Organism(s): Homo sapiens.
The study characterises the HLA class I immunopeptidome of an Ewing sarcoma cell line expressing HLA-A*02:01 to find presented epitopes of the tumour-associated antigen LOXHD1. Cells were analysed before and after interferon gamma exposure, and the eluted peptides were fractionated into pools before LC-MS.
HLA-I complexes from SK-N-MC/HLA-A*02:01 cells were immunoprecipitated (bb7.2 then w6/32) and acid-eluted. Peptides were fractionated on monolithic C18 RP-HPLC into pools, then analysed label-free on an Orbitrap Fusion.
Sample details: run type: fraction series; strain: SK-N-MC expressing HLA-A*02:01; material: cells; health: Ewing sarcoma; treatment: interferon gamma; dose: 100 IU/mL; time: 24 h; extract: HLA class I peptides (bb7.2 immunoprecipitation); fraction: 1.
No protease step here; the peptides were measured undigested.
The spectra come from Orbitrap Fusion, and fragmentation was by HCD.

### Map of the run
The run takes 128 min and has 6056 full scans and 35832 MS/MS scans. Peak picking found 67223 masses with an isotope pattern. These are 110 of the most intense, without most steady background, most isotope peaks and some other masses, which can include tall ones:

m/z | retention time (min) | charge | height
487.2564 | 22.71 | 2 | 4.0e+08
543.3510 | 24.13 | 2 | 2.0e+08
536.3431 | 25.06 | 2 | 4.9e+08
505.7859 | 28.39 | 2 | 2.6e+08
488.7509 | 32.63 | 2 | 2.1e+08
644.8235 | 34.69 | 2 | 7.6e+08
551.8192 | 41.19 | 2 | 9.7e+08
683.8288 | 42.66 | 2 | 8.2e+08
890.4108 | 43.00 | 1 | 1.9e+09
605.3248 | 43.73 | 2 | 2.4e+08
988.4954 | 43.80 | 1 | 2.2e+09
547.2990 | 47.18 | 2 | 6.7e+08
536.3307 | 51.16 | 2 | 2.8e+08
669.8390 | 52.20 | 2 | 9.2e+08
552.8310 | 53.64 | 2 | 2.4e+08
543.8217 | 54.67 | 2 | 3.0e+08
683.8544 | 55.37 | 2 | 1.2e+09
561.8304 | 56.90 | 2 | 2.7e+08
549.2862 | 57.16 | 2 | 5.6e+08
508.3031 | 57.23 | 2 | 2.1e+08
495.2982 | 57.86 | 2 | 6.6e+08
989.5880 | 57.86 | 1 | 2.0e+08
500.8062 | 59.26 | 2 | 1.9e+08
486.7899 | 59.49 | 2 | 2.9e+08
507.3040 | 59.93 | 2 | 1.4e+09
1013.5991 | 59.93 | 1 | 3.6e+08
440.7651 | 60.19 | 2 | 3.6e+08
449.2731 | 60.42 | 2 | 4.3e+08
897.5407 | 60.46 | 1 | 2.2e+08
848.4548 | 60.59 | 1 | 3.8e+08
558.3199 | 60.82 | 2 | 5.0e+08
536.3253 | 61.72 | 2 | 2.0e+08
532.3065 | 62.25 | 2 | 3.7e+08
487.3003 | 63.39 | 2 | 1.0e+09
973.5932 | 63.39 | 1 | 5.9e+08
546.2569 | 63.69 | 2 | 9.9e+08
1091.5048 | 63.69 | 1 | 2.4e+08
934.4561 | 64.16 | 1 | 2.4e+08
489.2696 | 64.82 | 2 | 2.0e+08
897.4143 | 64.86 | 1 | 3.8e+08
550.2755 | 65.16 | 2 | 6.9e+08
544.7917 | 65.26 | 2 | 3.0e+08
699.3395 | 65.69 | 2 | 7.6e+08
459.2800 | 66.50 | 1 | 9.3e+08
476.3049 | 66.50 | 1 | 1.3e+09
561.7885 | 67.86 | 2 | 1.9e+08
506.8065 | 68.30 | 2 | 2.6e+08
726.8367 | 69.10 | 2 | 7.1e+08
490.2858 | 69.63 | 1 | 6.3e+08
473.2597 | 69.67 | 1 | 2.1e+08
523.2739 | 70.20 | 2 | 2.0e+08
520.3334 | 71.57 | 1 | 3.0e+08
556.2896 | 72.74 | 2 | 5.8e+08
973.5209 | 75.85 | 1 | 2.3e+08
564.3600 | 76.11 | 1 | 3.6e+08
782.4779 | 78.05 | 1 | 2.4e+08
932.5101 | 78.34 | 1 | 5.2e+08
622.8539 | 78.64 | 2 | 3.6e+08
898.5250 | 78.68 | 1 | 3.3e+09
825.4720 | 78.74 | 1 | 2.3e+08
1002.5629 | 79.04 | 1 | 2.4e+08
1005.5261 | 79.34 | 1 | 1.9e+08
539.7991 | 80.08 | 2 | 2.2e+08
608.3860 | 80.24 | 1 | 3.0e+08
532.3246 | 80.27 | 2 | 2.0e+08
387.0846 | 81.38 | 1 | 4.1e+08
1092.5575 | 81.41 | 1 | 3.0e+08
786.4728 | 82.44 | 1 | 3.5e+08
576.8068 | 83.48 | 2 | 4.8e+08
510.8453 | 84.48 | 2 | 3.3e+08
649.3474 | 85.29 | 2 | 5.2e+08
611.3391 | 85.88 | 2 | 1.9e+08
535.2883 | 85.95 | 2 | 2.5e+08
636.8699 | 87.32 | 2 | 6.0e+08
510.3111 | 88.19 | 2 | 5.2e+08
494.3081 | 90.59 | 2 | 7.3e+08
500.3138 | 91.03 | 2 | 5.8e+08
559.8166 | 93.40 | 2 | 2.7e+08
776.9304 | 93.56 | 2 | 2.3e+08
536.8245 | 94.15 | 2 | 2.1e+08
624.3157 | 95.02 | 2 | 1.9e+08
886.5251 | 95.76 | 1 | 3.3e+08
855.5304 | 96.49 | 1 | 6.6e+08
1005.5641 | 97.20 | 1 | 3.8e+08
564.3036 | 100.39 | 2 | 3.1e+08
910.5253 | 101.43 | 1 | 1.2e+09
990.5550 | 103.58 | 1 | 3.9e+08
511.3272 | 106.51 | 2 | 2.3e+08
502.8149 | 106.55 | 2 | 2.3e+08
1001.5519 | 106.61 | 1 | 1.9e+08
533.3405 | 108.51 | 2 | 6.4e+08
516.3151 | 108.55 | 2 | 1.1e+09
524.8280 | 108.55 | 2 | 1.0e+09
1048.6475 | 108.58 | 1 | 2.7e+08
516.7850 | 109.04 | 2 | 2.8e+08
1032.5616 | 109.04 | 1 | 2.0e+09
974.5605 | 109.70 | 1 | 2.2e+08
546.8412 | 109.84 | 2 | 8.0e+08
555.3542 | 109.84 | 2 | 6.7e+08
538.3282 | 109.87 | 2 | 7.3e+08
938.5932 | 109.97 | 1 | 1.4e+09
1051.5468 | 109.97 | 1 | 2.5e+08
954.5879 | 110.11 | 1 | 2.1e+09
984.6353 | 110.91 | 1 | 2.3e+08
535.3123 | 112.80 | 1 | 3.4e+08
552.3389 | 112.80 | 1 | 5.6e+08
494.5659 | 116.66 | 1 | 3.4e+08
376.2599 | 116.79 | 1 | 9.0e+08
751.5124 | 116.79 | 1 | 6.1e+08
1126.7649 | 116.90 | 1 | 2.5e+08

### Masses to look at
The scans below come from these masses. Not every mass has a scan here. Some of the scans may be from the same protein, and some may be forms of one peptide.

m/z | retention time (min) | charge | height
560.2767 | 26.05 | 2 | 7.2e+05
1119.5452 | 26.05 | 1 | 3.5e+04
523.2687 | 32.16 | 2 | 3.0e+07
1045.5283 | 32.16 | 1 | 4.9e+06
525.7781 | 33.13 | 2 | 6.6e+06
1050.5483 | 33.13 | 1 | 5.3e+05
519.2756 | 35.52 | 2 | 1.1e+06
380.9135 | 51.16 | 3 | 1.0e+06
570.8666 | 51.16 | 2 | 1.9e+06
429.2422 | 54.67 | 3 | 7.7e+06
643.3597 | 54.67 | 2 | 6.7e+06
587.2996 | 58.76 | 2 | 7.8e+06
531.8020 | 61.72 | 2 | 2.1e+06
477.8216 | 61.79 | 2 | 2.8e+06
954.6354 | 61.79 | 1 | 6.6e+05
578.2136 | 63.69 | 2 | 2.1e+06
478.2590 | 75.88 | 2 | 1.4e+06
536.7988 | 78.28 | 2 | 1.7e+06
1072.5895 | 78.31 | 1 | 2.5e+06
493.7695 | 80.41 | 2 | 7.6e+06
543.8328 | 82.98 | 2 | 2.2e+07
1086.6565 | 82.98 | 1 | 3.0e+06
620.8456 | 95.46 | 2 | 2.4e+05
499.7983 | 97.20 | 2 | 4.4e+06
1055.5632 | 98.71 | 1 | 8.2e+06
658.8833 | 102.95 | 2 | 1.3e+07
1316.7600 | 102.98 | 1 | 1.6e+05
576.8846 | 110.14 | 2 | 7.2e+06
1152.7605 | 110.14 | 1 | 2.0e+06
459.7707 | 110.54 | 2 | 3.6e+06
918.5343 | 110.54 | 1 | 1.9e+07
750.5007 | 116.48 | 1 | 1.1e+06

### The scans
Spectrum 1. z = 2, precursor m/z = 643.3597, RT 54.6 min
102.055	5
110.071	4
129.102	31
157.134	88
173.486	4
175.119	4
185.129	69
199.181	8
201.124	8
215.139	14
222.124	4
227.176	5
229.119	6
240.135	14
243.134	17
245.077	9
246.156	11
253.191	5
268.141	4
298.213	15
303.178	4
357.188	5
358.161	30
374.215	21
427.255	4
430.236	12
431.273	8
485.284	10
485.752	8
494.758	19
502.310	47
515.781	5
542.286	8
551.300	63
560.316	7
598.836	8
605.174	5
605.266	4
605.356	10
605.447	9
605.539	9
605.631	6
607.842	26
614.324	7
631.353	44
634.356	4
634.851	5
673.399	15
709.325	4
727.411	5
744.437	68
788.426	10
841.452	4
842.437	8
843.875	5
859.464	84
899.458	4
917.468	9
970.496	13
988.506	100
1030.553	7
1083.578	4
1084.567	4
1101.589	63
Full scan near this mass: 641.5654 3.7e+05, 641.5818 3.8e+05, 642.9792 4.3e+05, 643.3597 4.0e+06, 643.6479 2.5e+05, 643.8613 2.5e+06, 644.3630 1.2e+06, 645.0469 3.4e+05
Peptide call: ALLEDLEKQRA, probability 0.99
Peak annotations: 988.51 is y8 | 157.13 is a2 | 859.46 is y7 | 185.13 is b2 | 744.44 is y6 | 1101.59 is y9 | 551.30 is y9^2+ | 502.31 is y4 | 631.35 is y5 | 358.16 is LED internal | 607.84 is y10^2+ | 374.22 is y3 | 494.76 is y8^2+ | 243.13 is LE internal | 298.21 is b3 | 215.14 is LE-CO internal | 970.50 is y8-H2O | 430.24 is y7^2+ | 246.16 is y2 | 485.28 is y4-NH3 | 245.08 is ED internal | 199.18 is LL-CO internal | 201.12 is DL-CO internal | 542.29 is b5 | 485.75 is y8-H2O^2+ | 842.44 is y7-NH3 | 598.84 is b10^2+ | 614.32 is y5-NH3 | 229.12 is DL internal | 634.85 is parent-NH3^2+ | 727.41 is y6-NH3 | 227.18 is LL internal | 102.06 is immonium E | 357.19 is y3-NH3 | 427.26 is b4 | 841.45 is y7-H2O | 634.36 is parent-H2O^2+ | 1084.57 is y9-NH3 | 1083.58 is y9-H2O

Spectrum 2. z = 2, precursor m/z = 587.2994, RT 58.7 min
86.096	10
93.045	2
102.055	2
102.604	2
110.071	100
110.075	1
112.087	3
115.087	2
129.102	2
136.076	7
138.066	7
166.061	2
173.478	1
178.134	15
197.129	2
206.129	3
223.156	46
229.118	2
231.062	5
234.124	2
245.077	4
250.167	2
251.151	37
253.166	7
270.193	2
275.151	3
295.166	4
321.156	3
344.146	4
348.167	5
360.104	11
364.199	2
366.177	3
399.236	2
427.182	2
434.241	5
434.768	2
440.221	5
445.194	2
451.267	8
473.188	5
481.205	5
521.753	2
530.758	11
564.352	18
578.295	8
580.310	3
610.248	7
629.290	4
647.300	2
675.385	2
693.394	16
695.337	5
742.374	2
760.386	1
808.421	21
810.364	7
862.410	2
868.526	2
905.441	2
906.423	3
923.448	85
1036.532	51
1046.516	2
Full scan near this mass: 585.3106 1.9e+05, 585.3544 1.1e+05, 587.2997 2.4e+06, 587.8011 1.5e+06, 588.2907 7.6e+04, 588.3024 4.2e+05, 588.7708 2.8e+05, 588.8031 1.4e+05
Peptide call: HLDDEIRYI, probability 0.99
Peak annotations: 110.07 is immonium H | 923.45 is y7 | 1036.53 is y8 | 223.16 is a2 | 251.15 is b2 | 808.42 is y6 | 564.35 is y4 | 693.39 is y5 | 360.10 is DDE internal | 86.10 is immonium L/I | 451.27 is y3 | 578.30 is parent-H2O^2+ | 610.25 is b5 | 136.08 is immonium Y | 231.06 is DD internal | 481.21 is b4 | 440.22 is b7^2+ | 434.24 is y3-NH3 | 473.19 is LDDE internal | 348.17 is b3-H2O | 344.15 is LDD internal | 295.17 is y2 | 245.08 is DE internal | 906.42 is y7-NH3 | 112.09 is immonium R-NH3 | 366.18 is b3 | 521.75 is b8^2+ | 862.41 is b7-NH3 | 399.24 is EIR internal | 229.12 is LD internal | 270.19 is IR internal | 675.39 is y5-H2O | 905.44 is y7-H2O | 102.06 is immonium E

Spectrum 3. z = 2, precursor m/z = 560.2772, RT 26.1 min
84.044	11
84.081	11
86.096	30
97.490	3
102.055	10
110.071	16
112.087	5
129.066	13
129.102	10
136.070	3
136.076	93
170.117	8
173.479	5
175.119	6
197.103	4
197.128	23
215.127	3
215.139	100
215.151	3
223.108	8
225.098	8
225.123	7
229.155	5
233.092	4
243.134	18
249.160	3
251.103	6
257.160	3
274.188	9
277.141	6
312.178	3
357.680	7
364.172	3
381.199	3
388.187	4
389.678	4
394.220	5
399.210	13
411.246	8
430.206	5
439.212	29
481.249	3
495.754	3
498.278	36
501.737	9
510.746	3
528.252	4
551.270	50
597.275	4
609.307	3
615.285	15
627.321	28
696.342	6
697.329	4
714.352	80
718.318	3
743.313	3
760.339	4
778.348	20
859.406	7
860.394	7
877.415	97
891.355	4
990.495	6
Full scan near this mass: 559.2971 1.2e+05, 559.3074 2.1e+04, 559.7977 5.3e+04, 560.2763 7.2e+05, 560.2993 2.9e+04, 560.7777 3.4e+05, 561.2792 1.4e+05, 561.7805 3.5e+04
Peptide call: EIYSESHRV, probability 0.99
Peak annotations: 215.14 is a2 | 877.42 is y7 | 136.08 is immonium Y | 714.35 is y6 | 551.27 is parent-H2O^2+ | 498.28 is y4 | 86.10 is immonium L/I | 439.21 is y7^2+ | 627.32 is y5 | 243.13 is b2 | 110.07 is immonium H | 84.04 is immonium E-H2O | 102.06 is a1 | 274.19 is y2 | 501.74 is b8^2+ | 411.25 is y3 | 225.10 is SH internal | 223.11 is YS-CO internal | 859.41 is y7-H2O | 860.39 is y7-NH3 | 225.12 is b2-H2O | 357.68 is y6^2+ | 696.34 is y6-H2O | 990.50 is y8 | 251.10 is YS internal | 394.22 is y3-NH3 | 430.21 is y7-H2O^2+ | 112.09 is immonium R-NH3 | 697.33 is y6-NH3 | 388.19 is b3-H2O | 233.09 is YS-H2O internal | 197.10 is SH-CO internal | 495.75 is y8^2+ | 481.25 is y4-NH3 | 381.20 is SHR internal | 257.16 is y2-NH3 | 609.31 is y5-H2O

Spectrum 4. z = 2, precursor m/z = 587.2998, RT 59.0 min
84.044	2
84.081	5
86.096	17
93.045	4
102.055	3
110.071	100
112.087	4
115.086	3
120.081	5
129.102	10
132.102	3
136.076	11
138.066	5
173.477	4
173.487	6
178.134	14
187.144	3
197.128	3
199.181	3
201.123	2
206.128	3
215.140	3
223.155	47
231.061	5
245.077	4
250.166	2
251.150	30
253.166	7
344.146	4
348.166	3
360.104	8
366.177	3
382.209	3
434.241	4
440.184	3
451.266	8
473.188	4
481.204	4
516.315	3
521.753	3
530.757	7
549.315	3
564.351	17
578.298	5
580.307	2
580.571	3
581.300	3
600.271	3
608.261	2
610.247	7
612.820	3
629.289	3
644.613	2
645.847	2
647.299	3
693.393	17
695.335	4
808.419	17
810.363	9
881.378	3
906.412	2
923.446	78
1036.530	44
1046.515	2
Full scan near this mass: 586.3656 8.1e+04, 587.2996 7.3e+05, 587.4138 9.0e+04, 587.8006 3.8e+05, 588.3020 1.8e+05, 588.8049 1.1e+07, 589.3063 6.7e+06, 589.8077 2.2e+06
Same precursor as scan 2 and at about the same time. The peaks in common include scan 2's b5, b8^2+, y3, y4, y5, y6, y7 and y8.
Peptide call: HLDDEIRYI, probability 0.99
Peak annotations: 110.07 is immonium H | 923.45 is y7 | 223.16 is a2 | 1036.53 is y8 | 251.15 is b2 | 86.10 is immonium L/I | 693.39 is y5 | 808.42 is y6 | 564.35 is y4 | 136.08 is immonium Y | 360.10 is DDE internal | 451.27 is y3 | 610.25 is b5 | 578.30 is parent-H2O^2+ | 231.06 is DD internal | 344.15 is LDD internal | 481.20 is b4 | 245.08 is DE internal | 434.24 is y3-NH3 | 112.09 is immonium R-NH3 | 473.19 is LDDE internal | 521.75 is b8^2+ | 366.18 is b3 | 348.17 is b3-H2O | 132.10 is y1 | 102.06 is immonium E | 84.04 is immonium E-H2O | 906.41 is y7-NH3

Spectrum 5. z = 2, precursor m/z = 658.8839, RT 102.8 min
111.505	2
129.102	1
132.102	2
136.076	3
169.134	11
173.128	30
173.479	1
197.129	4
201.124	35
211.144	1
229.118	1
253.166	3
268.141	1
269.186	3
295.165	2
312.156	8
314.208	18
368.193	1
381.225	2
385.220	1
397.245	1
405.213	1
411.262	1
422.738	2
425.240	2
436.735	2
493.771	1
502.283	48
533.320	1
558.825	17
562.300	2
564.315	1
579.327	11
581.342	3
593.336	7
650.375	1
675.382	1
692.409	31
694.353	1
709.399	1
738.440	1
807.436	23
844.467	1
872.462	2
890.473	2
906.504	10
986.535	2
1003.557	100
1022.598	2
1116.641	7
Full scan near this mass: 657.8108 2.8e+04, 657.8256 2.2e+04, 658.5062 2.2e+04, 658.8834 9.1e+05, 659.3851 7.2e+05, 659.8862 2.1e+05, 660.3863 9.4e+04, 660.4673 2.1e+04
Peptide call: SLLPVDIRQYL, probability 0.99
Peak annotations: 1003.56 is y8 | 502.28 is y8^2+ | 201.12 is b2 | 692.41 is y5 | 173.13 is a2 | 807.44 is y6 | 314.21 is b3 | 558.83 is y9^2+ | 579.33 is y4 | 169.13 is PV-CO internal | 906.50 is y7 | 312.16 is PVD internal | 593.34 is b10^2+ | 1116.64 is y9 | 197.13 is PV internal | 581.34 is PVDIR internal | 136.08 is immonium Y | 562.30 is y4-NH3 | 1022.60 is b9 | 425.24 is LPVD internal | 132.10 is y1 | 986.54 is y8-NH3 | 295.17 is y2 | 709.40 is PVDIRQ internal | 493.77 is y8-NH3^2+ | 405.21 is y3-H2O | 650.38 is parent-NH3^2+ | 385.22 is DIR internal | 411.26 is b4 | 211.14 is LP internal | 675.38 is y5-NH3 | 738.44 is b7 | 229.12 is DI internal

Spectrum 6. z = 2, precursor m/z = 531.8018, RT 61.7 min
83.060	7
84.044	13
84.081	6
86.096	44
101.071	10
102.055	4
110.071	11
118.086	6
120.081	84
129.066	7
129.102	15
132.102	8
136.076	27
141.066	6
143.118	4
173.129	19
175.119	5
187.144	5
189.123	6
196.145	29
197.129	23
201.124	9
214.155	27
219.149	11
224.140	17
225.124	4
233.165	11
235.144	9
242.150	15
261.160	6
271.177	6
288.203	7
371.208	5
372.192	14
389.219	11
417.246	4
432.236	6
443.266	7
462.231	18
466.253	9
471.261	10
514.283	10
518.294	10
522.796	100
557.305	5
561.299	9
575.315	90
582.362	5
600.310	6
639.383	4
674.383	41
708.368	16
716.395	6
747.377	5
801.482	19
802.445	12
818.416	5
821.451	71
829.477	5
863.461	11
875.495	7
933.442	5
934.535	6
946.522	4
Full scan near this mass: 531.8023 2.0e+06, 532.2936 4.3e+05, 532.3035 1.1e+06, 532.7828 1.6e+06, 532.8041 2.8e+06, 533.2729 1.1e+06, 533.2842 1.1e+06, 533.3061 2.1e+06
Peptide call: QLFVGTERI, probability 0.99
Peak annotations: 522.80 is parent-H2O^2+ | 575.32 is y5 | 120.08 is immonium F | 821.45 is y7 | 86.10 is immonium L/I | 674.38 is y6 | 214.16 is a2 | 224.14 is b2-H2O | 242.15 is b2 | 372.19 is b3-NH3 | 84.04 is immonium E-H2O | 233.17 is LF-CO internal | 389.22 is b3 | 101.07 is a1 | 471.26 is b4-NH3 | 518.29 is y4 | 466.25 is b8^2+ | 132.10 is y1 | 288.20 is y2 | 261.16 is LF internal | 271.18 is y2-NH3 | 934.54 is y8 | 371.21 is b3-H2O | 557.31 is y5-H2O | 417.25 is y3 | 225.12 is b2-NH3 | 102.06 is immonium E

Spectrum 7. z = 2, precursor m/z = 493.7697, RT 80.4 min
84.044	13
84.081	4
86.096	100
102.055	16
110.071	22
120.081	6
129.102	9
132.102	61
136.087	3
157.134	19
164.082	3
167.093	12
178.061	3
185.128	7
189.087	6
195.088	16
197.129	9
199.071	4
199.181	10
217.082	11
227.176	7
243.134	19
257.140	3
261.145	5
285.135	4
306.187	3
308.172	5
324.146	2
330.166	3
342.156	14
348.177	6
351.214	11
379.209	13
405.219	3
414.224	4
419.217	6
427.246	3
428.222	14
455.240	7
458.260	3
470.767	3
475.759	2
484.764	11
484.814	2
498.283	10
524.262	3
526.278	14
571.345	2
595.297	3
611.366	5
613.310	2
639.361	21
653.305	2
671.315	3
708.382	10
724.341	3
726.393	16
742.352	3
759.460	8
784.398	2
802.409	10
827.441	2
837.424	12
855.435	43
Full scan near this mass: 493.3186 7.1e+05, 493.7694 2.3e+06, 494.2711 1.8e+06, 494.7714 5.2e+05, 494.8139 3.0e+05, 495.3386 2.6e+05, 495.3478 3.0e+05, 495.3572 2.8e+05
Peptide call: ALGHFLSEL, probability 0.99
Peak annotations: 86.10 is immonium L/I | 132.10 is y1 | 855.44 is b8 | 110.07 is immonium H | 639.36 is b6 | 243.13 is y2-H2O | 157.13 is a2 | 102.06 is immonium E | 195.09 is GH internal | 726.39 is b7 | 526.28 is b5 | 342.16 is GHF internal | 428.22 is b8^2+ | 84.04 is immonium E-H2O | 379.21 is b4 | 167.09 is GH-CO internal | 837.42 is b8-H2O | 217.08 is SE internal | 351.21 is a4 | 484.76 is parent-H2O^2+ | 708.38 is b7-H2O | 802.41 is y7 | 498.28 is a5 | 185.13 is b2 | 455.24 is LGHF internal | 120.08 is immonium F | 419.22 is b8-H2O^2+ | 348.18 is y3 | 189.09 is SE-CO internal | 611.37 is a6 | 261.15 is y2 | 308.17 is LGH internal | 285.14 is HF internal | 199.07 is SE-H2O internal | 257.14 is HF-CO internal | 330.17 is y3-H2O | 827.44 is a8 | 784.40 is y7-H2O

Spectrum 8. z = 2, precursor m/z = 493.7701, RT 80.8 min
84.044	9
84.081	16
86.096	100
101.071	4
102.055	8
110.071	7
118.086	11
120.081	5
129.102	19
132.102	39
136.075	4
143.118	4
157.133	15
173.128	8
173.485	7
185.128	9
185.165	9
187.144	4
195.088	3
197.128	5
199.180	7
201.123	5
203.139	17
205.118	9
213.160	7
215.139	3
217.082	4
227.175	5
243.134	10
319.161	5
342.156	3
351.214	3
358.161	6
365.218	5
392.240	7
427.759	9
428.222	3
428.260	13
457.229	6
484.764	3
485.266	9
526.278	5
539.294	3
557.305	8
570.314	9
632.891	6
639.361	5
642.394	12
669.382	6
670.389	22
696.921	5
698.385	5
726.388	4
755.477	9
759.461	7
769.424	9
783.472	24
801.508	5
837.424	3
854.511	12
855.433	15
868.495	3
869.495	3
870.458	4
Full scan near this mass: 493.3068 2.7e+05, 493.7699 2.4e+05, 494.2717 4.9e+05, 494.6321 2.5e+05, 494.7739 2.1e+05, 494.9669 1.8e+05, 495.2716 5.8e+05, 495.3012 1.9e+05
The same precursor as scan 7 and at about the same time. The peaks in common include that scan's b2, b5, b6, b7, b8, b8^2+ and y1.
Peptide call: ALGHFLSEL, probability 0.98
Peak annotations: 86.10 is immonium L/I | 132.10 is y1 | 855.43 is b8 | 157.13 is a2 | 243.13 is y2-H2O | 84.04 is immonium E-H2O | 185.13 is b2 | 102.06 is immonium E | 110.07 is immonium H | 639.36 is b6 | 120.08 is immonium F | 526.28 is b5 | 726.39 is b7 | 484.76 is parent-H2O^2+ | 428.22 is b8^2+ | 342.16 is GHF internal | 837.42 is b8-H2O
Looks chimeric with: VLEDIVNSV [z=2] - 118.09 is y1 | 205.12 is y2 | 213.16 is b2 | 319.16 is y3 | 457.23 is b4 | 570.31 is b5 | 669.38 is b6 | 870.46 is b8

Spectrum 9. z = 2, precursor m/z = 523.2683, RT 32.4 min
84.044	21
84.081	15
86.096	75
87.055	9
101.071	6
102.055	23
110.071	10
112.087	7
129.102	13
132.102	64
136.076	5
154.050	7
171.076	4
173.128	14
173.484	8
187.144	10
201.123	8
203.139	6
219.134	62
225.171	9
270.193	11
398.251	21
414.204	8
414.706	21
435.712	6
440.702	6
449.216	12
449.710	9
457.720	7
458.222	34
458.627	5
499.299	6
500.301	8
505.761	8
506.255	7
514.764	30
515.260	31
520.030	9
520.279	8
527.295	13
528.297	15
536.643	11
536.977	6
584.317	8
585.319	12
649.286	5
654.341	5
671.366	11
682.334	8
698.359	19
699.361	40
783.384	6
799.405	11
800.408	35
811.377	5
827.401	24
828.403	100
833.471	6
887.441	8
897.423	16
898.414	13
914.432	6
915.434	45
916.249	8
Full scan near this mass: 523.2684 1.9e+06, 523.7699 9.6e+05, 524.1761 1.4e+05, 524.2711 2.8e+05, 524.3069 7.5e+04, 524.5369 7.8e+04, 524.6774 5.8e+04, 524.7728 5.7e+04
Peptide call: RLQEGNESL, probability 0.99
Peak annotations: 86.10 is immonium L/I | 132.10 is y1 | 219.13 is y2 | 827.40 is b7 | 102.06 is immonium E | 84.04 is immonium E-H2O | 398.25 is b3 | 698.36 is b6 | 527.30 is b4 | 799.41 is a7 | 270.19 is b2 | 87.06 is immonium N | 584.32 is b5 | 414.20 is b7^2+ | 201.12 is y2-H2O | 112.09 is immonium R-NH3 | 457.72 is b8^2+ | 101.07 is immonium Q | 914.43 is b8 | 499.30 is a4

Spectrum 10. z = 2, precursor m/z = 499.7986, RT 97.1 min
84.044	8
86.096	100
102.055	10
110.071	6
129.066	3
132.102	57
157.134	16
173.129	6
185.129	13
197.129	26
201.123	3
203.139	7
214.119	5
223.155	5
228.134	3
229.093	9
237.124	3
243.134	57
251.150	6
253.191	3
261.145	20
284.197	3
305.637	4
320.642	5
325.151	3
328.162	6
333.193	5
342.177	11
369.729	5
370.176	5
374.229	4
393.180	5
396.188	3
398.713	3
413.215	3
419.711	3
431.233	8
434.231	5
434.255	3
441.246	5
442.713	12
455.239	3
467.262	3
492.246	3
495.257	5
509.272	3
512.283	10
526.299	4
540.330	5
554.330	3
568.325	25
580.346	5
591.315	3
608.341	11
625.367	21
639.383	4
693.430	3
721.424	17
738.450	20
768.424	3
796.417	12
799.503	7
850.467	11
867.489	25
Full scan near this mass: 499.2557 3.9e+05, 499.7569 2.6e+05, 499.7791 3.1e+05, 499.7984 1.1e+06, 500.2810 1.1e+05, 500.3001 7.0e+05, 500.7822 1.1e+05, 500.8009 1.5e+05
Peptide call: ALVNNLIEI, probability 0.80 or ALVNNILEI, probability 0.15
These differ only by I and L, which have the same mass.
Peak annotations (first sequence): 86.10 is immonium L/I | 132.10 is y1 | 243.13 is y2-H2O | 867.49 is b8 | 625.37 is b6 | 738.45 is b7 | 261.15 is y2 | 721.42 is b7-NH3 | 157.13 is a2 | 185.13 is b2 | 342.18 is NNL internal | 608.34 is b6-NH3 | 850.47 is b8-NH3 | 512.28 is b5 | 102.06 is immonium E | 229.09 is NN internal | 84.04 is immonium E-H2O | 328.16 is VNN internal | 214.12 is VN internal | 495.26 is b5-NH3 | 441.25 is LVNN internal | 374.23 is y3 | 284.20 is b3 | 228.13 is NL internal

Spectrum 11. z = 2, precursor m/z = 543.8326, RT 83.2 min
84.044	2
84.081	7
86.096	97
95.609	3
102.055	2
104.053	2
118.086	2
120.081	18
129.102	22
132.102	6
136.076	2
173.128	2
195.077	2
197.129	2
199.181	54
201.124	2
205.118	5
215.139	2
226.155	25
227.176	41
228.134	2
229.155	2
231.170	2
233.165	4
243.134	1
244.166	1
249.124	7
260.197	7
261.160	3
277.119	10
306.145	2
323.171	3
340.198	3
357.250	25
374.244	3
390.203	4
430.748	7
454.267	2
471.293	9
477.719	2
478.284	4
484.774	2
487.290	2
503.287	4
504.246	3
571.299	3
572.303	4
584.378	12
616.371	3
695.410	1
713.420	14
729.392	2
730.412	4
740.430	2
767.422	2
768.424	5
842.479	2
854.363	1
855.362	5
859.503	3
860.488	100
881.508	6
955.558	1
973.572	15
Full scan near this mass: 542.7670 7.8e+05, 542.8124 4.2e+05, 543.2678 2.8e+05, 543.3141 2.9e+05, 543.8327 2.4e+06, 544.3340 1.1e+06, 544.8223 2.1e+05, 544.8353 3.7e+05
Peptide call: ILFEINPKL, probability 0.99
Peak annotations: 860.49 is y7 | 86.10 is immonium L/I | 199.18 is a2 | 227.18 is b2 | 357.25 is y3 | 226.16 is PK internal | 120.08 is immonium F | 973.57 is y8 | 713.42 is y6 | 584.38 is y5 | 277.12 is FE internal | 471.29 is y4 | 84.08 is immonium K-NH3 | 260.20 is y2 | 430.75 is y7^2+ | 249.12 is FE-CO internal | 132.10 is y1 | 390.20 is LFE internal | 233.17 is LF-CO internal | 503.29 is b4 | 478.28 is b8^2+ | 730.41 is b6 | 261.16 is LF internal | 374.24 is b3 | 616.37 is b5 | 340.20 is NPK internal | 504.25 is FEIN internal | 487.29 is y8^2+ | 84.04 is immonium E-H2O | 228.13 is IN internal | 215.14 is EI-CO internal | 454.27 is y4-NH3 | 102.06 is immonium E | 842.48 is y7-H2O | 243.13 is EI internal | 695.41 is y6-H2O | 955.56 is b8

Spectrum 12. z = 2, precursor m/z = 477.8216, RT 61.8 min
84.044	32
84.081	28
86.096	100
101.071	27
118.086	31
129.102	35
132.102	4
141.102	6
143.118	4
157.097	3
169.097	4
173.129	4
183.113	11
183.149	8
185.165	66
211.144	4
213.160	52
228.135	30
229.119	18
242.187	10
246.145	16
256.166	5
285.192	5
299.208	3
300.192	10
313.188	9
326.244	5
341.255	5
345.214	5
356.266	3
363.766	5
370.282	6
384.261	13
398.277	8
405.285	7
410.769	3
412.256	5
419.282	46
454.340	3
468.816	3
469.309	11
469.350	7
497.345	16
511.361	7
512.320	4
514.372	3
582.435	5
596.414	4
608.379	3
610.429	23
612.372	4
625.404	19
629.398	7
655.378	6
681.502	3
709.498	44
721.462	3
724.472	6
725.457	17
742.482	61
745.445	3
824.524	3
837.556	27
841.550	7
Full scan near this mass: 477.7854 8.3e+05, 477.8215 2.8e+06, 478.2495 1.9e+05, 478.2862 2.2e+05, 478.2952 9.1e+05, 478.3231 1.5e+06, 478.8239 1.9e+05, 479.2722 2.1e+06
Peptide call: IVLKGVVQV, probability 0.99
Peak annotations: 86.10 is immonium L/I | 185.17 is a2 | 742.48 is y7 | 213.16 is b2 | 419.28 is b8^2+ | 709.50 is b7 | 129.10 is GV-CO internal | 84.04 is immonium Q-NH3 | 118.09 is y1 | 228.14 is y2-H2O | 84.08 is immonium K-NH3 | 101.07 is immonium Q | 837.56 is b8 | 610.43 is b6 | 229.12 is y2-NH3 | 725.46 is y7-NH3 | 246.15 is y2 | 384.26 is KGVV internal | 469.31 is parent-NH3^2+ | 242.19 is LK internal | 398.28 is VLKG internal | 841.55 is y8 | 511.36 is b5 | 629.40 is y6 | 285.19 is KGV internal | 256.17 is GVV internal | 341.26 is VLK internal | 326.24 is b3 | 345.21 is y3 | 582.44 is a6 | 612.37 is y6-NH3 | 454.34 is b4 | 410.77 is b8-NH3^2+ | 681.50 is a7 | 157.10 is GV internal | 824.52 is y8-NH3 | 468.82 is parent-H2O^2+ | 299.21 is LKG internal

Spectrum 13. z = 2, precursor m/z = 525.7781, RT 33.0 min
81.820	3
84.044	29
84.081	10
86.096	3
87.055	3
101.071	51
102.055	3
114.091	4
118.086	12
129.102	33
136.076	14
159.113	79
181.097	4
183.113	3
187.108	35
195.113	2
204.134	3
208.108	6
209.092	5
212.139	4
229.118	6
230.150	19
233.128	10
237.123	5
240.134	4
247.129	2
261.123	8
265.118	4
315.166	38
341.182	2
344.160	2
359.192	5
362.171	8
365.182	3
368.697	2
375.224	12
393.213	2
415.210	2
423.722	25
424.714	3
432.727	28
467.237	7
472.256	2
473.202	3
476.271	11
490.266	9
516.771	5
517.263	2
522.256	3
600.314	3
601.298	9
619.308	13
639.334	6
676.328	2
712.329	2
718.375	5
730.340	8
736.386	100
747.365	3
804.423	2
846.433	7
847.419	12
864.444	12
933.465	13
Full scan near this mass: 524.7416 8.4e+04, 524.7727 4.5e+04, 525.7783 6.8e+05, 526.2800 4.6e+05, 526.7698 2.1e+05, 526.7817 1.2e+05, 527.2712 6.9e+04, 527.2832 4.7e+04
Peptide call: SVQPYTKEV, probability 0.99
Peak annotations: 736.39 is y6 | 159.11 is a2 | 101.07 is immonium Q | 315.17 is b3 | 187.11 is b2 | 84.04 is immonium E-H2O | 432.73 is y7^2+ | 423.72 is y7-H2O^2+ | 230.15 is TK internal | 136.08 is immonium Y | 933.47 is b8 | 619.31 is PYTKE internal | 847.42 is y7-NH3 | 375.22 is y3 | 118.09 is y1 | 864.44 is y7 | 476.27 is y4 | 233.13 is PY-CO internal | 84.08 is immonium K-NH3 | 490.27 is PYTK internal | 261.12 is PY internal | 362.17 is PYT internal | 467.24 is b8^2+ | 846.43 is y7-H2O | 229.12 is y2-H2O | 639.33 is y5 | 359.19 is TKE internal | 516.77 is parent-H2O^2+ | 718.38 is y6-H2O | 237.12 is YT-CO internal | 212.14 is TK-H2O internal | 265.12 is YT internal | 102.06 is immonium E | 522.26 is YTKE internal | 247.13 is y2 | 393.21 is YTK internal | 517.26 is parent-NH3^2+ | 341.18 is TKE-H2O internal | 344.16 is PYT-H2O internal | 676.33 is b6 | 804.42 is b7 | 368.70 is y6^2+

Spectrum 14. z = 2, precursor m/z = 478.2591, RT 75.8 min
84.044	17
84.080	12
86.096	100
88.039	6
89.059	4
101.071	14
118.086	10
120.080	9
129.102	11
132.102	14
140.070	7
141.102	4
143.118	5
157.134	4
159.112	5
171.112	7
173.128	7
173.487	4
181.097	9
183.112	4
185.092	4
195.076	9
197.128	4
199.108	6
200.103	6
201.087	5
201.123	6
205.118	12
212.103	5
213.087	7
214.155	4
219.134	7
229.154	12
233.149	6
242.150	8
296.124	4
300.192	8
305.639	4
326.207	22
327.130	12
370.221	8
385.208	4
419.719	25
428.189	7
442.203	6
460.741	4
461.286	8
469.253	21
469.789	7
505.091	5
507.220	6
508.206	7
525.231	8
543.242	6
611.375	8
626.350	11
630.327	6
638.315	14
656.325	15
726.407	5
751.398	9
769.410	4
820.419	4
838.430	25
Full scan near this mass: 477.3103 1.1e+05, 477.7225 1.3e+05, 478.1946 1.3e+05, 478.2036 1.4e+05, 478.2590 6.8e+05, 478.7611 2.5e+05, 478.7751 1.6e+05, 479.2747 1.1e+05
Peptide call: TQDTPIPAL, probability 0.90
Peak annotations: 86.10 is immonium L/I | 469.25 is parent-H2O^2+ | 84.04 is immonium Q-NH3 | 656.33 is b6 | 101.07 is immonium Q | 132.10 is y1 | 638.32 is b6-H2O | 327.13 is b3-H2O | 300.19 is y3 | 611.38 is y6 | 525.23 is b5-H2O | 213.09 is b2-NH3 | 543.24 is b5 | 88.04 is immonium D | 212.10 is b2-H2O | 726.41 is y7

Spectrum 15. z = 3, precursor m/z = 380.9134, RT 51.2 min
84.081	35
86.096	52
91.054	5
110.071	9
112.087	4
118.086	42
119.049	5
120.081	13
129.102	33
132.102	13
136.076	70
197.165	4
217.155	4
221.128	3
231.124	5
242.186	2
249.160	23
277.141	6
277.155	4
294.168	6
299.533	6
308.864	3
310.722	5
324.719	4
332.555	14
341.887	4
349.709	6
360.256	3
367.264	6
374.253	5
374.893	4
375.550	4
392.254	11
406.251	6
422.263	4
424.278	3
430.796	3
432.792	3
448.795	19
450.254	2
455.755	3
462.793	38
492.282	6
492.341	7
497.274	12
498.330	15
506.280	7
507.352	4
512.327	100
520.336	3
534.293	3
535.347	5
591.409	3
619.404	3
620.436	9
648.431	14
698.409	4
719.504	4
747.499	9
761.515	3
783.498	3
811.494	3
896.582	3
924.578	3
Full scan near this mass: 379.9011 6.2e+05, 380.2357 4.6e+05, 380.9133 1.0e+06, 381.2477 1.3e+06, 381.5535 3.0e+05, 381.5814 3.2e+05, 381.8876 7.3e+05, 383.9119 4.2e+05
Peptide call: YLKHRLIVV, probability 0.99
Peak annotations: 512.33 is b8^2+ | 136.08 is immonium Y | 86.10 is immonium L/I | 118.09 is y1 | 462.79 is b7^2+ | 84.08 is immonium K-NH3 | 249.16 is a2 | 110.07 is immonium H | 406.25 is b6^2+ | 294.17 is HR internal | 349.71 is b5^2+ | 535.35 is LKHR internal | 217.16 is y2 | 698.41 is b5 | 277.16 is b2 | 422.26 is KHR internal | 112.09 is immonium R-NH3 | 811.49 is b6 | 520.34 is HRLI internal | 424.28 is y7-NH3^2+ | 432.79 is y7^2+ | 896.58 is a7 | 783.50 is a6 | 924.58 is b7 | 242.19 is LK internal

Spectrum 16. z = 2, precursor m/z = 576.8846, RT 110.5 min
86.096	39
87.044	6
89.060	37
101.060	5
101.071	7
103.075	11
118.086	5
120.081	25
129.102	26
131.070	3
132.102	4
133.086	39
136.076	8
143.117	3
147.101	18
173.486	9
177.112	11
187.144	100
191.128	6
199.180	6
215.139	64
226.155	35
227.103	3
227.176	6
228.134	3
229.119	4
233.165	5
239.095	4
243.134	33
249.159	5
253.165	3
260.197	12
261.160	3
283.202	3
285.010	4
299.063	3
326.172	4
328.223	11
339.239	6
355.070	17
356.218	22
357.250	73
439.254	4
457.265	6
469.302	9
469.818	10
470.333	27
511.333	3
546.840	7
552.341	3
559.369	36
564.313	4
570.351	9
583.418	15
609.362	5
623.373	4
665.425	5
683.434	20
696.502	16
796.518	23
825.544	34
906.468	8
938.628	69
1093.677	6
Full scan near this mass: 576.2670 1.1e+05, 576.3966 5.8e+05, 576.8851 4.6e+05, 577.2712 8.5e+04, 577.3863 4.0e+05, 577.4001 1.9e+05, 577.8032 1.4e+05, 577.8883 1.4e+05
Peptide call: TLIELLLPKL, probability 0.99
Peak annotations: 187.14 is a2 | 357.25 is y3 | 938.63 is y8 | 215.14 is b2 | 86.10 is immonium L/I | 226.16 is PK internal | 825.54 is y7 | 243.13 is IE internal | 470.33 is y4 | 796.52 is b7 | 356.22 is LIE internal | 683.43 is b6 | 696.50 is y6 | 583.42 is y5 | 260.20 is y2 | 328.22 is b3 | 469.82 is y8^2+ | 469.30 is LIEL internal | 570.35 is b5 | 457.27 is b4 | 199.18 is LI-CO internal | 227.18 is LI internal | 339.24 is y3-H2O | 665.43 is b6-H2O | 439.25 is b4-H2O | 132.10 is y1 | 552.34 is b5-H2O | 511.33 is b9^2+

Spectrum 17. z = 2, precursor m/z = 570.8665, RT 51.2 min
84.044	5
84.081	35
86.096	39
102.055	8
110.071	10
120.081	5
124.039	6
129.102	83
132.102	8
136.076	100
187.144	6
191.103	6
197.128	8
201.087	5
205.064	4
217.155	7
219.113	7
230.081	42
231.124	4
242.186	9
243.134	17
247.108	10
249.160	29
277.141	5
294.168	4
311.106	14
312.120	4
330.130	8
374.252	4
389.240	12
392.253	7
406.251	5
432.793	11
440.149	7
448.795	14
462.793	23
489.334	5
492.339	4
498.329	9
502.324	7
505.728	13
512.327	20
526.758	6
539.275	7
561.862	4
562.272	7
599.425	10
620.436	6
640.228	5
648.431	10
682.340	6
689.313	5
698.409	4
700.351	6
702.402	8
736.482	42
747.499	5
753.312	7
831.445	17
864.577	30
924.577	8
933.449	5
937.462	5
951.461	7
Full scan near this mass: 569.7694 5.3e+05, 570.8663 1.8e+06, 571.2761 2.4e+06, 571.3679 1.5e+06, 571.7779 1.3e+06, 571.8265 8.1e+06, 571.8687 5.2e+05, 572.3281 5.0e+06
Same neutral mass as scan 15, at another charge and at about the same time. Shared peaks include that scan's b5, b6^2+, b7, b7^2+, b8^2+, y2 and y7^2+.
Peptide call: YLKHRLIVV, probability 0.99
Peak annotations: 136.08 is immonium Y | 736.48 is y6 | 86.10 is immonium L/I | 84.08 is immonium K-NH3 | 864.58 is y7 | 249.16 is a2 | 462.79 is b7^2+ | 512.33 is b8^2+ | 432.79 is y7^2+ | 599.43 is y5 | 110.07 is immonium H | 242.19 is LK internal | 924.58 is b7 | 217.16 is y2 | 489.33 is y8^2+ | 406.25 is b6^2+ | 698.41 is b5 | 294.17 is HR internal | 561.86 is parent-H2O^2+
Looks chimeric with: YM[Oxidation]EAELKEL [z=2] - 132.10 is y1 | 311.11 is b2 | 389.24 is y3 | 440.15 is b3 | 502.32 is y4 | 640.23 is b5 | 702.40 is y6 | 753.31 is b6 | 831.45 is y7

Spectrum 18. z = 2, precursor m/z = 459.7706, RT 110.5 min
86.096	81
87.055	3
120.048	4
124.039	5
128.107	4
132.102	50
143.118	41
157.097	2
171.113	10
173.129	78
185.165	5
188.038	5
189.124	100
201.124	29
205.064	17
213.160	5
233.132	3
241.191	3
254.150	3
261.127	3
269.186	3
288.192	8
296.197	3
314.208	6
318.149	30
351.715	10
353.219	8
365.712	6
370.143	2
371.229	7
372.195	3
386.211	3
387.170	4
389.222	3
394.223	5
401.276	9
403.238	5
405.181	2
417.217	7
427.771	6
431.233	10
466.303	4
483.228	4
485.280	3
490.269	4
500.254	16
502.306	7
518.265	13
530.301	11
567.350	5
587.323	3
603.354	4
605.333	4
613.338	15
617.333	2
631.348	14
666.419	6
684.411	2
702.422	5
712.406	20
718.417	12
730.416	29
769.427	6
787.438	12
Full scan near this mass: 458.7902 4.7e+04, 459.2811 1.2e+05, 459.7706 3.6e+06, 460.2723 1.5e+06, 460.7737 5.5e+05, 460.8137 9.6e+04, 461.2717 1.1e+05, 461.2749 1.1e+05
Peptide call: SILGM[Oxidation]LVGL, probability 0.99
Peak annotations: 189.12 is y2 | 86.10 is immonium L/I | 173.13 is a2 | 132.10 is y1 | 318.15 is LGM[Oxidation] internal | 730.42 is b7 | 201.12 is b2 | 712.41 is b7-H2O | 205.06 is GM[Oxidation] internal | 500.25 is b5-H2O | 613.34 is b6-H2O | 631.35 is b6 | 518.27 is b5 | 787.44 is b8 | 718.42 is y7 | 431.23 is ILGM[Oxidation] internal | 171.11 is y2-H2O | 401.28 is y4 | 288.19 is y3 | 353.22 is b4-H2O | 417.22 is GM[Oxidation]LV internal | 371.23 is b4 | 769.43 is b8-H2O | 427.77 is parent-CH4SO^2+ | 666.42 is b7-CH4SO | 314.21 is b3 | 702.42 is a7 | 213.16 is LV internal | 185.17 is LV-CO internal | 567.35 is b6-CH4SO | 603.35 is a6 | 605.33 is y6 | 490.27 is a5 | 233.13 is M[Oxidation]L-CO internal | 296.20 is b3-H2O | 261.13 is M[Oxidation]L internal | 157.10 is VG internal

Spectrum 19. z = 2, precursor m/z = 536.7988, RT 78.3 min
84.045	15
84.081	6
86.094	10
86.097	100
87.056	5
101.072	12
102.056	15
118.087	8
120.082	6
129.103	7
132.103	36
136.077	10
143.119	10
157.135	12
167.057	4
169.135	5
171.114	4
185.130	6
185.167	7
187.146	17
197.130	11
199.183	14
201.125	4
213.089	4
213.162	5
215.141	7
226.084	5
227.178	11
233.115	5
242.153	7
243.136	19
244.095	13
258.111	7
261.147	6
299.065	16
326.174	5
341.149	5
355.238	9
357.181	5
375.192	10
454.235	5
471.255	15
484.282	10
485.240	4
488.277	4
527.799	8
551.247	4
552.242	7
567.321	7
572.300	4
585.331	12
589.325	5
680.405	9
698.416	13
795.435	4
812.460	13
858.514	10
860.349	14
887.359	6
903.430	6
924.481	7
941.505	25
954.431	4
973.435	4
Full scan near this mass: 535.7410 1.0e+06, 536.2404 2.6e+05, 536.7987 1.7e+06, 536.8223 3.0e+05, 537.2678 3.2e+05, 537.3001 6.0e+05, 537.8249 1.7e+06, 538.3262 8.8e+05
Peptide call: ILQETLNEL, probability 0.99
Peak annotations: 86.10 is immonium L/I | 132.10 is y1 | 941.51 is b8 | 243.14 is y2-H2O | 187.15 is TL-CO internal | 102.06 is immonium E | 471.26 is y4-NH3 | 84.05 is immonium E-H2O | 199.18 is a2 | 812.46 is b7 | 698.42 is b6 | 244.10 is NE internal | 585.33 is b5 | 101.07 is immonium Q | 197.13 is TL-H2O internal | 227.18 is b2 | 484.28 is b4 | 375.19 is y3 | 355.24 is b3 | 680.41 is b6-H2O | 527.80 is parent-H2O^2+ | 924.48 is b8-NH3 | 242.15 is LQ internal | 258.11 is QE internal | 567.32 is b5-H2O | 215.14 is TL internal | 261.15 is y2 | 357.18 is y3-H2O | 589.33 is y5 | 226.08 is NE-H2O internal | 87.06 is immonium N | 488.28 is y4 | 795.44 is b7-NH3 | 572.30 is y5-NH3

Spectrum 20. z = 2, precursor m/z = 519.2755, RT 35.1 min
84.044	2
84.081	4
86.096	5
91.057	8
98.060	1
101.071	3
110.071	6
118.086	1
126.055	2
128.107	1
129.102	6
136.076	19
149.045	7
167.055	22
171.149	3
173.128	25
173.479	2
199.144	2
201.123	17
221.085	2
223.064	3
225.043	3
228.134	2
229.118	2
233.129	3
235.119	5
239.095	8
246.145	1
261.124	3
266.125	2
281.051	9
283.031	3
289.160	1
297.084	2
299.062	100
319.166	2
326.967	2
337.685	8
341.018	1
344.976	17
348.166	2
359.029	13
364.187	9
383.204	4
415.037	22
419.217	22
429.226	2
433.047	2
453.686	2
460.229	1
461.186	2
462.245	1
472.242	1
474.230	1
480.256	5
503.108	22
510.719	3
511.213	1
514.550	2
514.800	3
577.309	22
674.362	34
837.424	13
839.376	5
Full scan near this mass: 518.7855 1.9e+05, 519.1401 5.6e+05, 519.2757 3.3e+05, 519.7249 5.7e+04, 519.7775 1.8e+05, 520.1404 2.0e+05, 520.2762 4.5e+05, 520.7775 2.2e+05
Peptide call: TVYPPPHQV, probability 0.99
Peak annotations: 674.36 is y6 | 173.13 is a2 | 577.31 is y5 | 419.22 is y7^2+ | 136.08 is immonium Y | 201.12 is b2 | 837.42 is y7 | 364.19 is b3 | 337.69 is y6^2+ | 110.07 is immonium H | 480.26 is y4 | 383.20 is y3 | 101.07 is immonium Q | 84.04 is immonium Q-NH3 | 228.13 is y2-H2O | 229.12 is y2-NH3 | 429.23 is PPPH internal | 289.16 is y5^2+ | 118.09 is y1 | 462.25 is y4-H2O | 460.23 is PPHQ internal | 246.15 is y2

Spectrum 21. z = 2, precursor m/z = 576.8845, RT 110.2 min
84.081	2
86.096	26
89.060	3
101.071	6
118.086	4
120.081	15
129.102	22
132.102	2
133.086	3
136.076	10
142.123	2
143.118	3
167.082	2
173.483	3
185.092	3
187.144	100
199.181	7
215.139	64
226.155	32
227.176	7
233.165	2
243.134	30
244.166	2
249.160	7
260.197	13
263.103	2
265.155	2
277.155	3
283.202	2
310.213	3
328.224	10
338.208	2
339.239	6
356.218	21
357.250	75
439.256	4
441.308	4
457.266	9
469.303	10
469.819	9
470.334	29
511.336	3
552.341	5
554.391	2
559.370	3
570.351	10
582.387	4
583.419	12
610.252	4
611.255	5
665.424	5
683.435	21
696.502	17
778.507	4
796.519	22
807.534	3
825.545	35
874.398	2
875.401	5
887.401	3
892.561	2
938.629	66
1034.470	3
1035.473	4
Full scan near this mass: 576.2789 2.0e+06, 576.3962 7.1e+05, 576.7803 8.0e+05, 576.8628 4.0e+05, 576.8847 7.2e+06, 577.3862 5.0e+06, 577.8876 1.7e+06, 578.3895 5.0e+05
Same precursor as scan 16 and at about the same time. Recurring here: that scan's y2, y3, y4, y5, y6, y7, y8 and y8^2+.
Peptide call: TLIELLLPKL, probability 0.99
Peak annotations: 187.14 is a2 | 357.25 is y3 | 938.63 is y8 | 215.14 is b2 | 825.55 is y7 | 226.16 is PK internal | 243.13 is IE internal | 470.33 is y4 | 86.10 is immonium L/I | 796.52 is b7 | 683.44 is b6 | 356.22 is LIE internal | 696.50 is y6 | 260.20 is y2 | 583.42 is y5 | 328.22 is b3 | 570.35 is b5 | 469.30 is LIEL internal | 469.82 is y8^2+ | 457.27 is b4 | 227.18 is LI internal | 199.18 is LI-CO internal | 339.24 is y3-H2O | 665.42 is b6-H2O | 552.34 is b5-H2O | 439.26 is b4-H2O | 778.51 is b7-H2O | 511.34 is b9^2+ | 807.53 is y7-H2O | 310.21 is b3-H2O | 338.21 is LIE-H2O internal | 84.08 is immonium K-NH3 | 132.10 is y1

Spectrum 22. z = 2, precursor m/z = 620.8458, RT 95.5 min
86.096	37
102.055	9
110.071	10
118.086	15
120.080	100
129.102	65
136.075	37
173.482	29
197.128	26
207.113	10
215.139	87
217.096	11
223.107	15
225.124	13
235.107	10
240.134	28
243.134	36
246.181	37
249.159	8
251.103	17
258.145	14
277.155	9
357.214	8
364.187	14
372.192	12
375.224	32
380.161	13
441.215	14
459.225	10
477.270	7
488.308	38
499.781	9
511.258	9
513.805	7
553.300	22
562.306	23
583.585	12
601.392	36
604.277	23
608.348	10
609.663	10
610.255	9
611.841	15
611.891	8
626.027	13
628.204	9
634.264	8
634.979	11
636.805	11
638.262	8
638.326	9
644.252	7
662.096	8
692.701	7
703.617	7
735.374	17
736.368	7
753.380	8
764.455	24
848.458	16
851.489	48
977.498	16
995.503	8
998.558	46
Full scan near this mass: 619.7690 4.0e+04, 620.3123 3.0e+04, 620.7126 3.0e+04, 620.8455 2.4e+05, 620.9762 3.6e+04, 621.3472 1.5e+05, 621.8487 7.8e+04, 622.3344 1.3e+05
Peptide call: ELFSYLIEKV, probability 0.99
Peak annotations: 120.08 is immonium F | 215.14 is a2 | 851.49 is y7 | 998.56 is y8 | 488.31 is y4 | 246.18 is y2 | 86.10 is immonium L/I | 136.08 is immonium Y | 243.13 is b2 | 601.39 is y5 | 375.22 is y3 | 240.13 is EK-H2O internal | 764.46 is y6 | 562.31 is b9^2+ | 553.30 is b9-H2O^2+ | 735.37 is b6-H2O | 251.10 is SY internal | 848.46 is b7-H2O | 977.50 is b8-H2O | 611.84 is parent-H2O^2+ | 223.11 is SY-CO internal | 118.09 is y1 | 364.19 is SYL internal | 258.15 is EK internal | 225.12 is b2-H2O | 372.19 is b3-H2O | 217.10 is FS-H2O internal | 459.23 is b4-H2O | 235.11 is FS internal | 207.11 is FS-CO internal | 277.16 is YL internal | 102.06 is a1 | 511.26 is LFSY internal | 499.78 is y8^2+ | 249.16 is YL-CO internal | 357.21 is y3-H2O | 995.50 is b8 | 753.38 is b6 | 477.27 is SYLI internal

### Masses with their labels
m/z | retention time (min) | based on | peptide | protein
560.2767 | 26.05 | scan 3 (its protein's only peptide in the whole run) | EIYSESHRV | RCC1L (rests on one peptide)
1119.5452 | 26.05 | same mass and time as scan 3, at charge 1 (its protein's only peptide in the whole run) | EIYSESHRV | RCC1L (rests on one peptide)
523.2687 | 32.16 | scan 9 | RLQEGNESL | STAT2
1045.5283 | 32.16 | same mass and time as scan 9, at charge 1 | RLQEGNESL | STAT2
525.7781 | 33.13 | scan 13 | SVQPYTKEV | STAT2
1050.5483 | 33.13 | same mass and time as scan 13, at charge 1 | SVQPYTKEV | STAT2
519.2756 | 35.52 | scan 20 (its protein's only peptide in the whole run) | TVYPPPHQV | UNG (rests on one peptide)
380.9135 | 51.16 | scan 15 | YLKHRLIVV | STAT2
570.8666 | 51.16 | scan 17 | YLKHRLIVV | STAT2
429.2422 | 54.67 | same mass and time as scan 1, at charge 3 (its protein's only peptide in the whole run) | ALLEDLEKQRA | PRP4K (rests on one peptide)
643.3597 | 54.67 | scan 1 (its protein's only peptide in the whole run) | ALLEDLEKQRA | PRP4K (rests on one peptide)
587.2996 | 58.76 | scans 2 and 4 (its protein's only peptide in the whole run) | HLDDEIRYI | ADI1 (rests on one peptide)
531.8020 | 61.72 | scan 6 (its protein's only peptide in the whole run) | QLFVGTERI | ACTR5 (rests on one peptide)
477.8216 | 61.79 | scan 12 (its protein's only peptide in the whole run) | IVLKGVVQV | GNL2 (rests on one peptide)
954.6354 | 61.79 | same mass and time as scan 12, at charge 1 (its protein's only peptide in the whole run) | IVLKGVVQV | GNL2 (rests on one peptide)
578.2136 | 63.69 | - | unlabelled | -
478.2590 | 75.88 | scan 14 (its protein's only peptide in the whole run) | TQDTPIPAL | MINDY4 (rests on one peptide)
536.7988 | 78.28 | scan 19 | ILQETLNEL | STAT2
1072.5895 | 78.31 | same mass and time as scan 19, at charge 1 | ILQETLNEL | STAT2
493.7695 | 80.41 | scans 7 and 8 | ALGHFLSEL | ERG28
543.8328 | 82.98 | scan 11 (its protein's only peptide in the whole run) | ILFEINPKL | ABCA13 (rests on one peptide)
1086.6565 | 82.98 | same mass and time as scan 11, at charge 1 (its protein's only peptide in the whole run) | ILFEINPKL | ABCA13 (rests on one peptide)
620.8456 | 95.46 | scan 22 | ELFSYLIEKV | PRAME
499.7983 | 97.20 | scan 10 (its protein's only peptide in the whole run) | ALVNNLIEI (I or L uncertain) | ANO8 (or a close relative) (rests on one peptide)
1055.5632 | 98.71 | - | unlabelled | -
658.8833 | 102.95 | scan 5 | SLLPVDIRQYL | STAT2
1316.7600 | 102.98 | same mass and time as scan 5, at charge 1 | SLLPVDIRQYL | STAT2
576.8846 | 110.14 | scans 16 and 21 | TLIELLLPKL | STAT2
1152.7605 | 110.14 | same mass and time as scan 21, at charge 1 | TLIELLLPKL | STAT2
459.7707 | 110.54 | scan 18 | SILGM[Oxidation]LVGL | ERG28
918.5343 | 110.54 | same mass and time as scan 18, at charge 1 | SILGM[Oxidation]LVGL | ERG28
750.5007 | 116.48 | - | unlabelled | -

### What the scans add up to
- Scans 5, 9, 13, 15, 16, 17, 19 and 21: 6 peptides of Signal transducer and activator of transcription 2 (STAT2, P52630). These scans cover residues 25-35, 198-206, 226-235, 349-357, 627-635 and 690-698 of its 851 residues.
- Scans 7, 8 and 18: 2 peptides of Ergosterol biosynthetic protein 28 homolog (ERG28, Q9UKR5). These scans cover residues 87-95 and 117-125 of its 140 residues.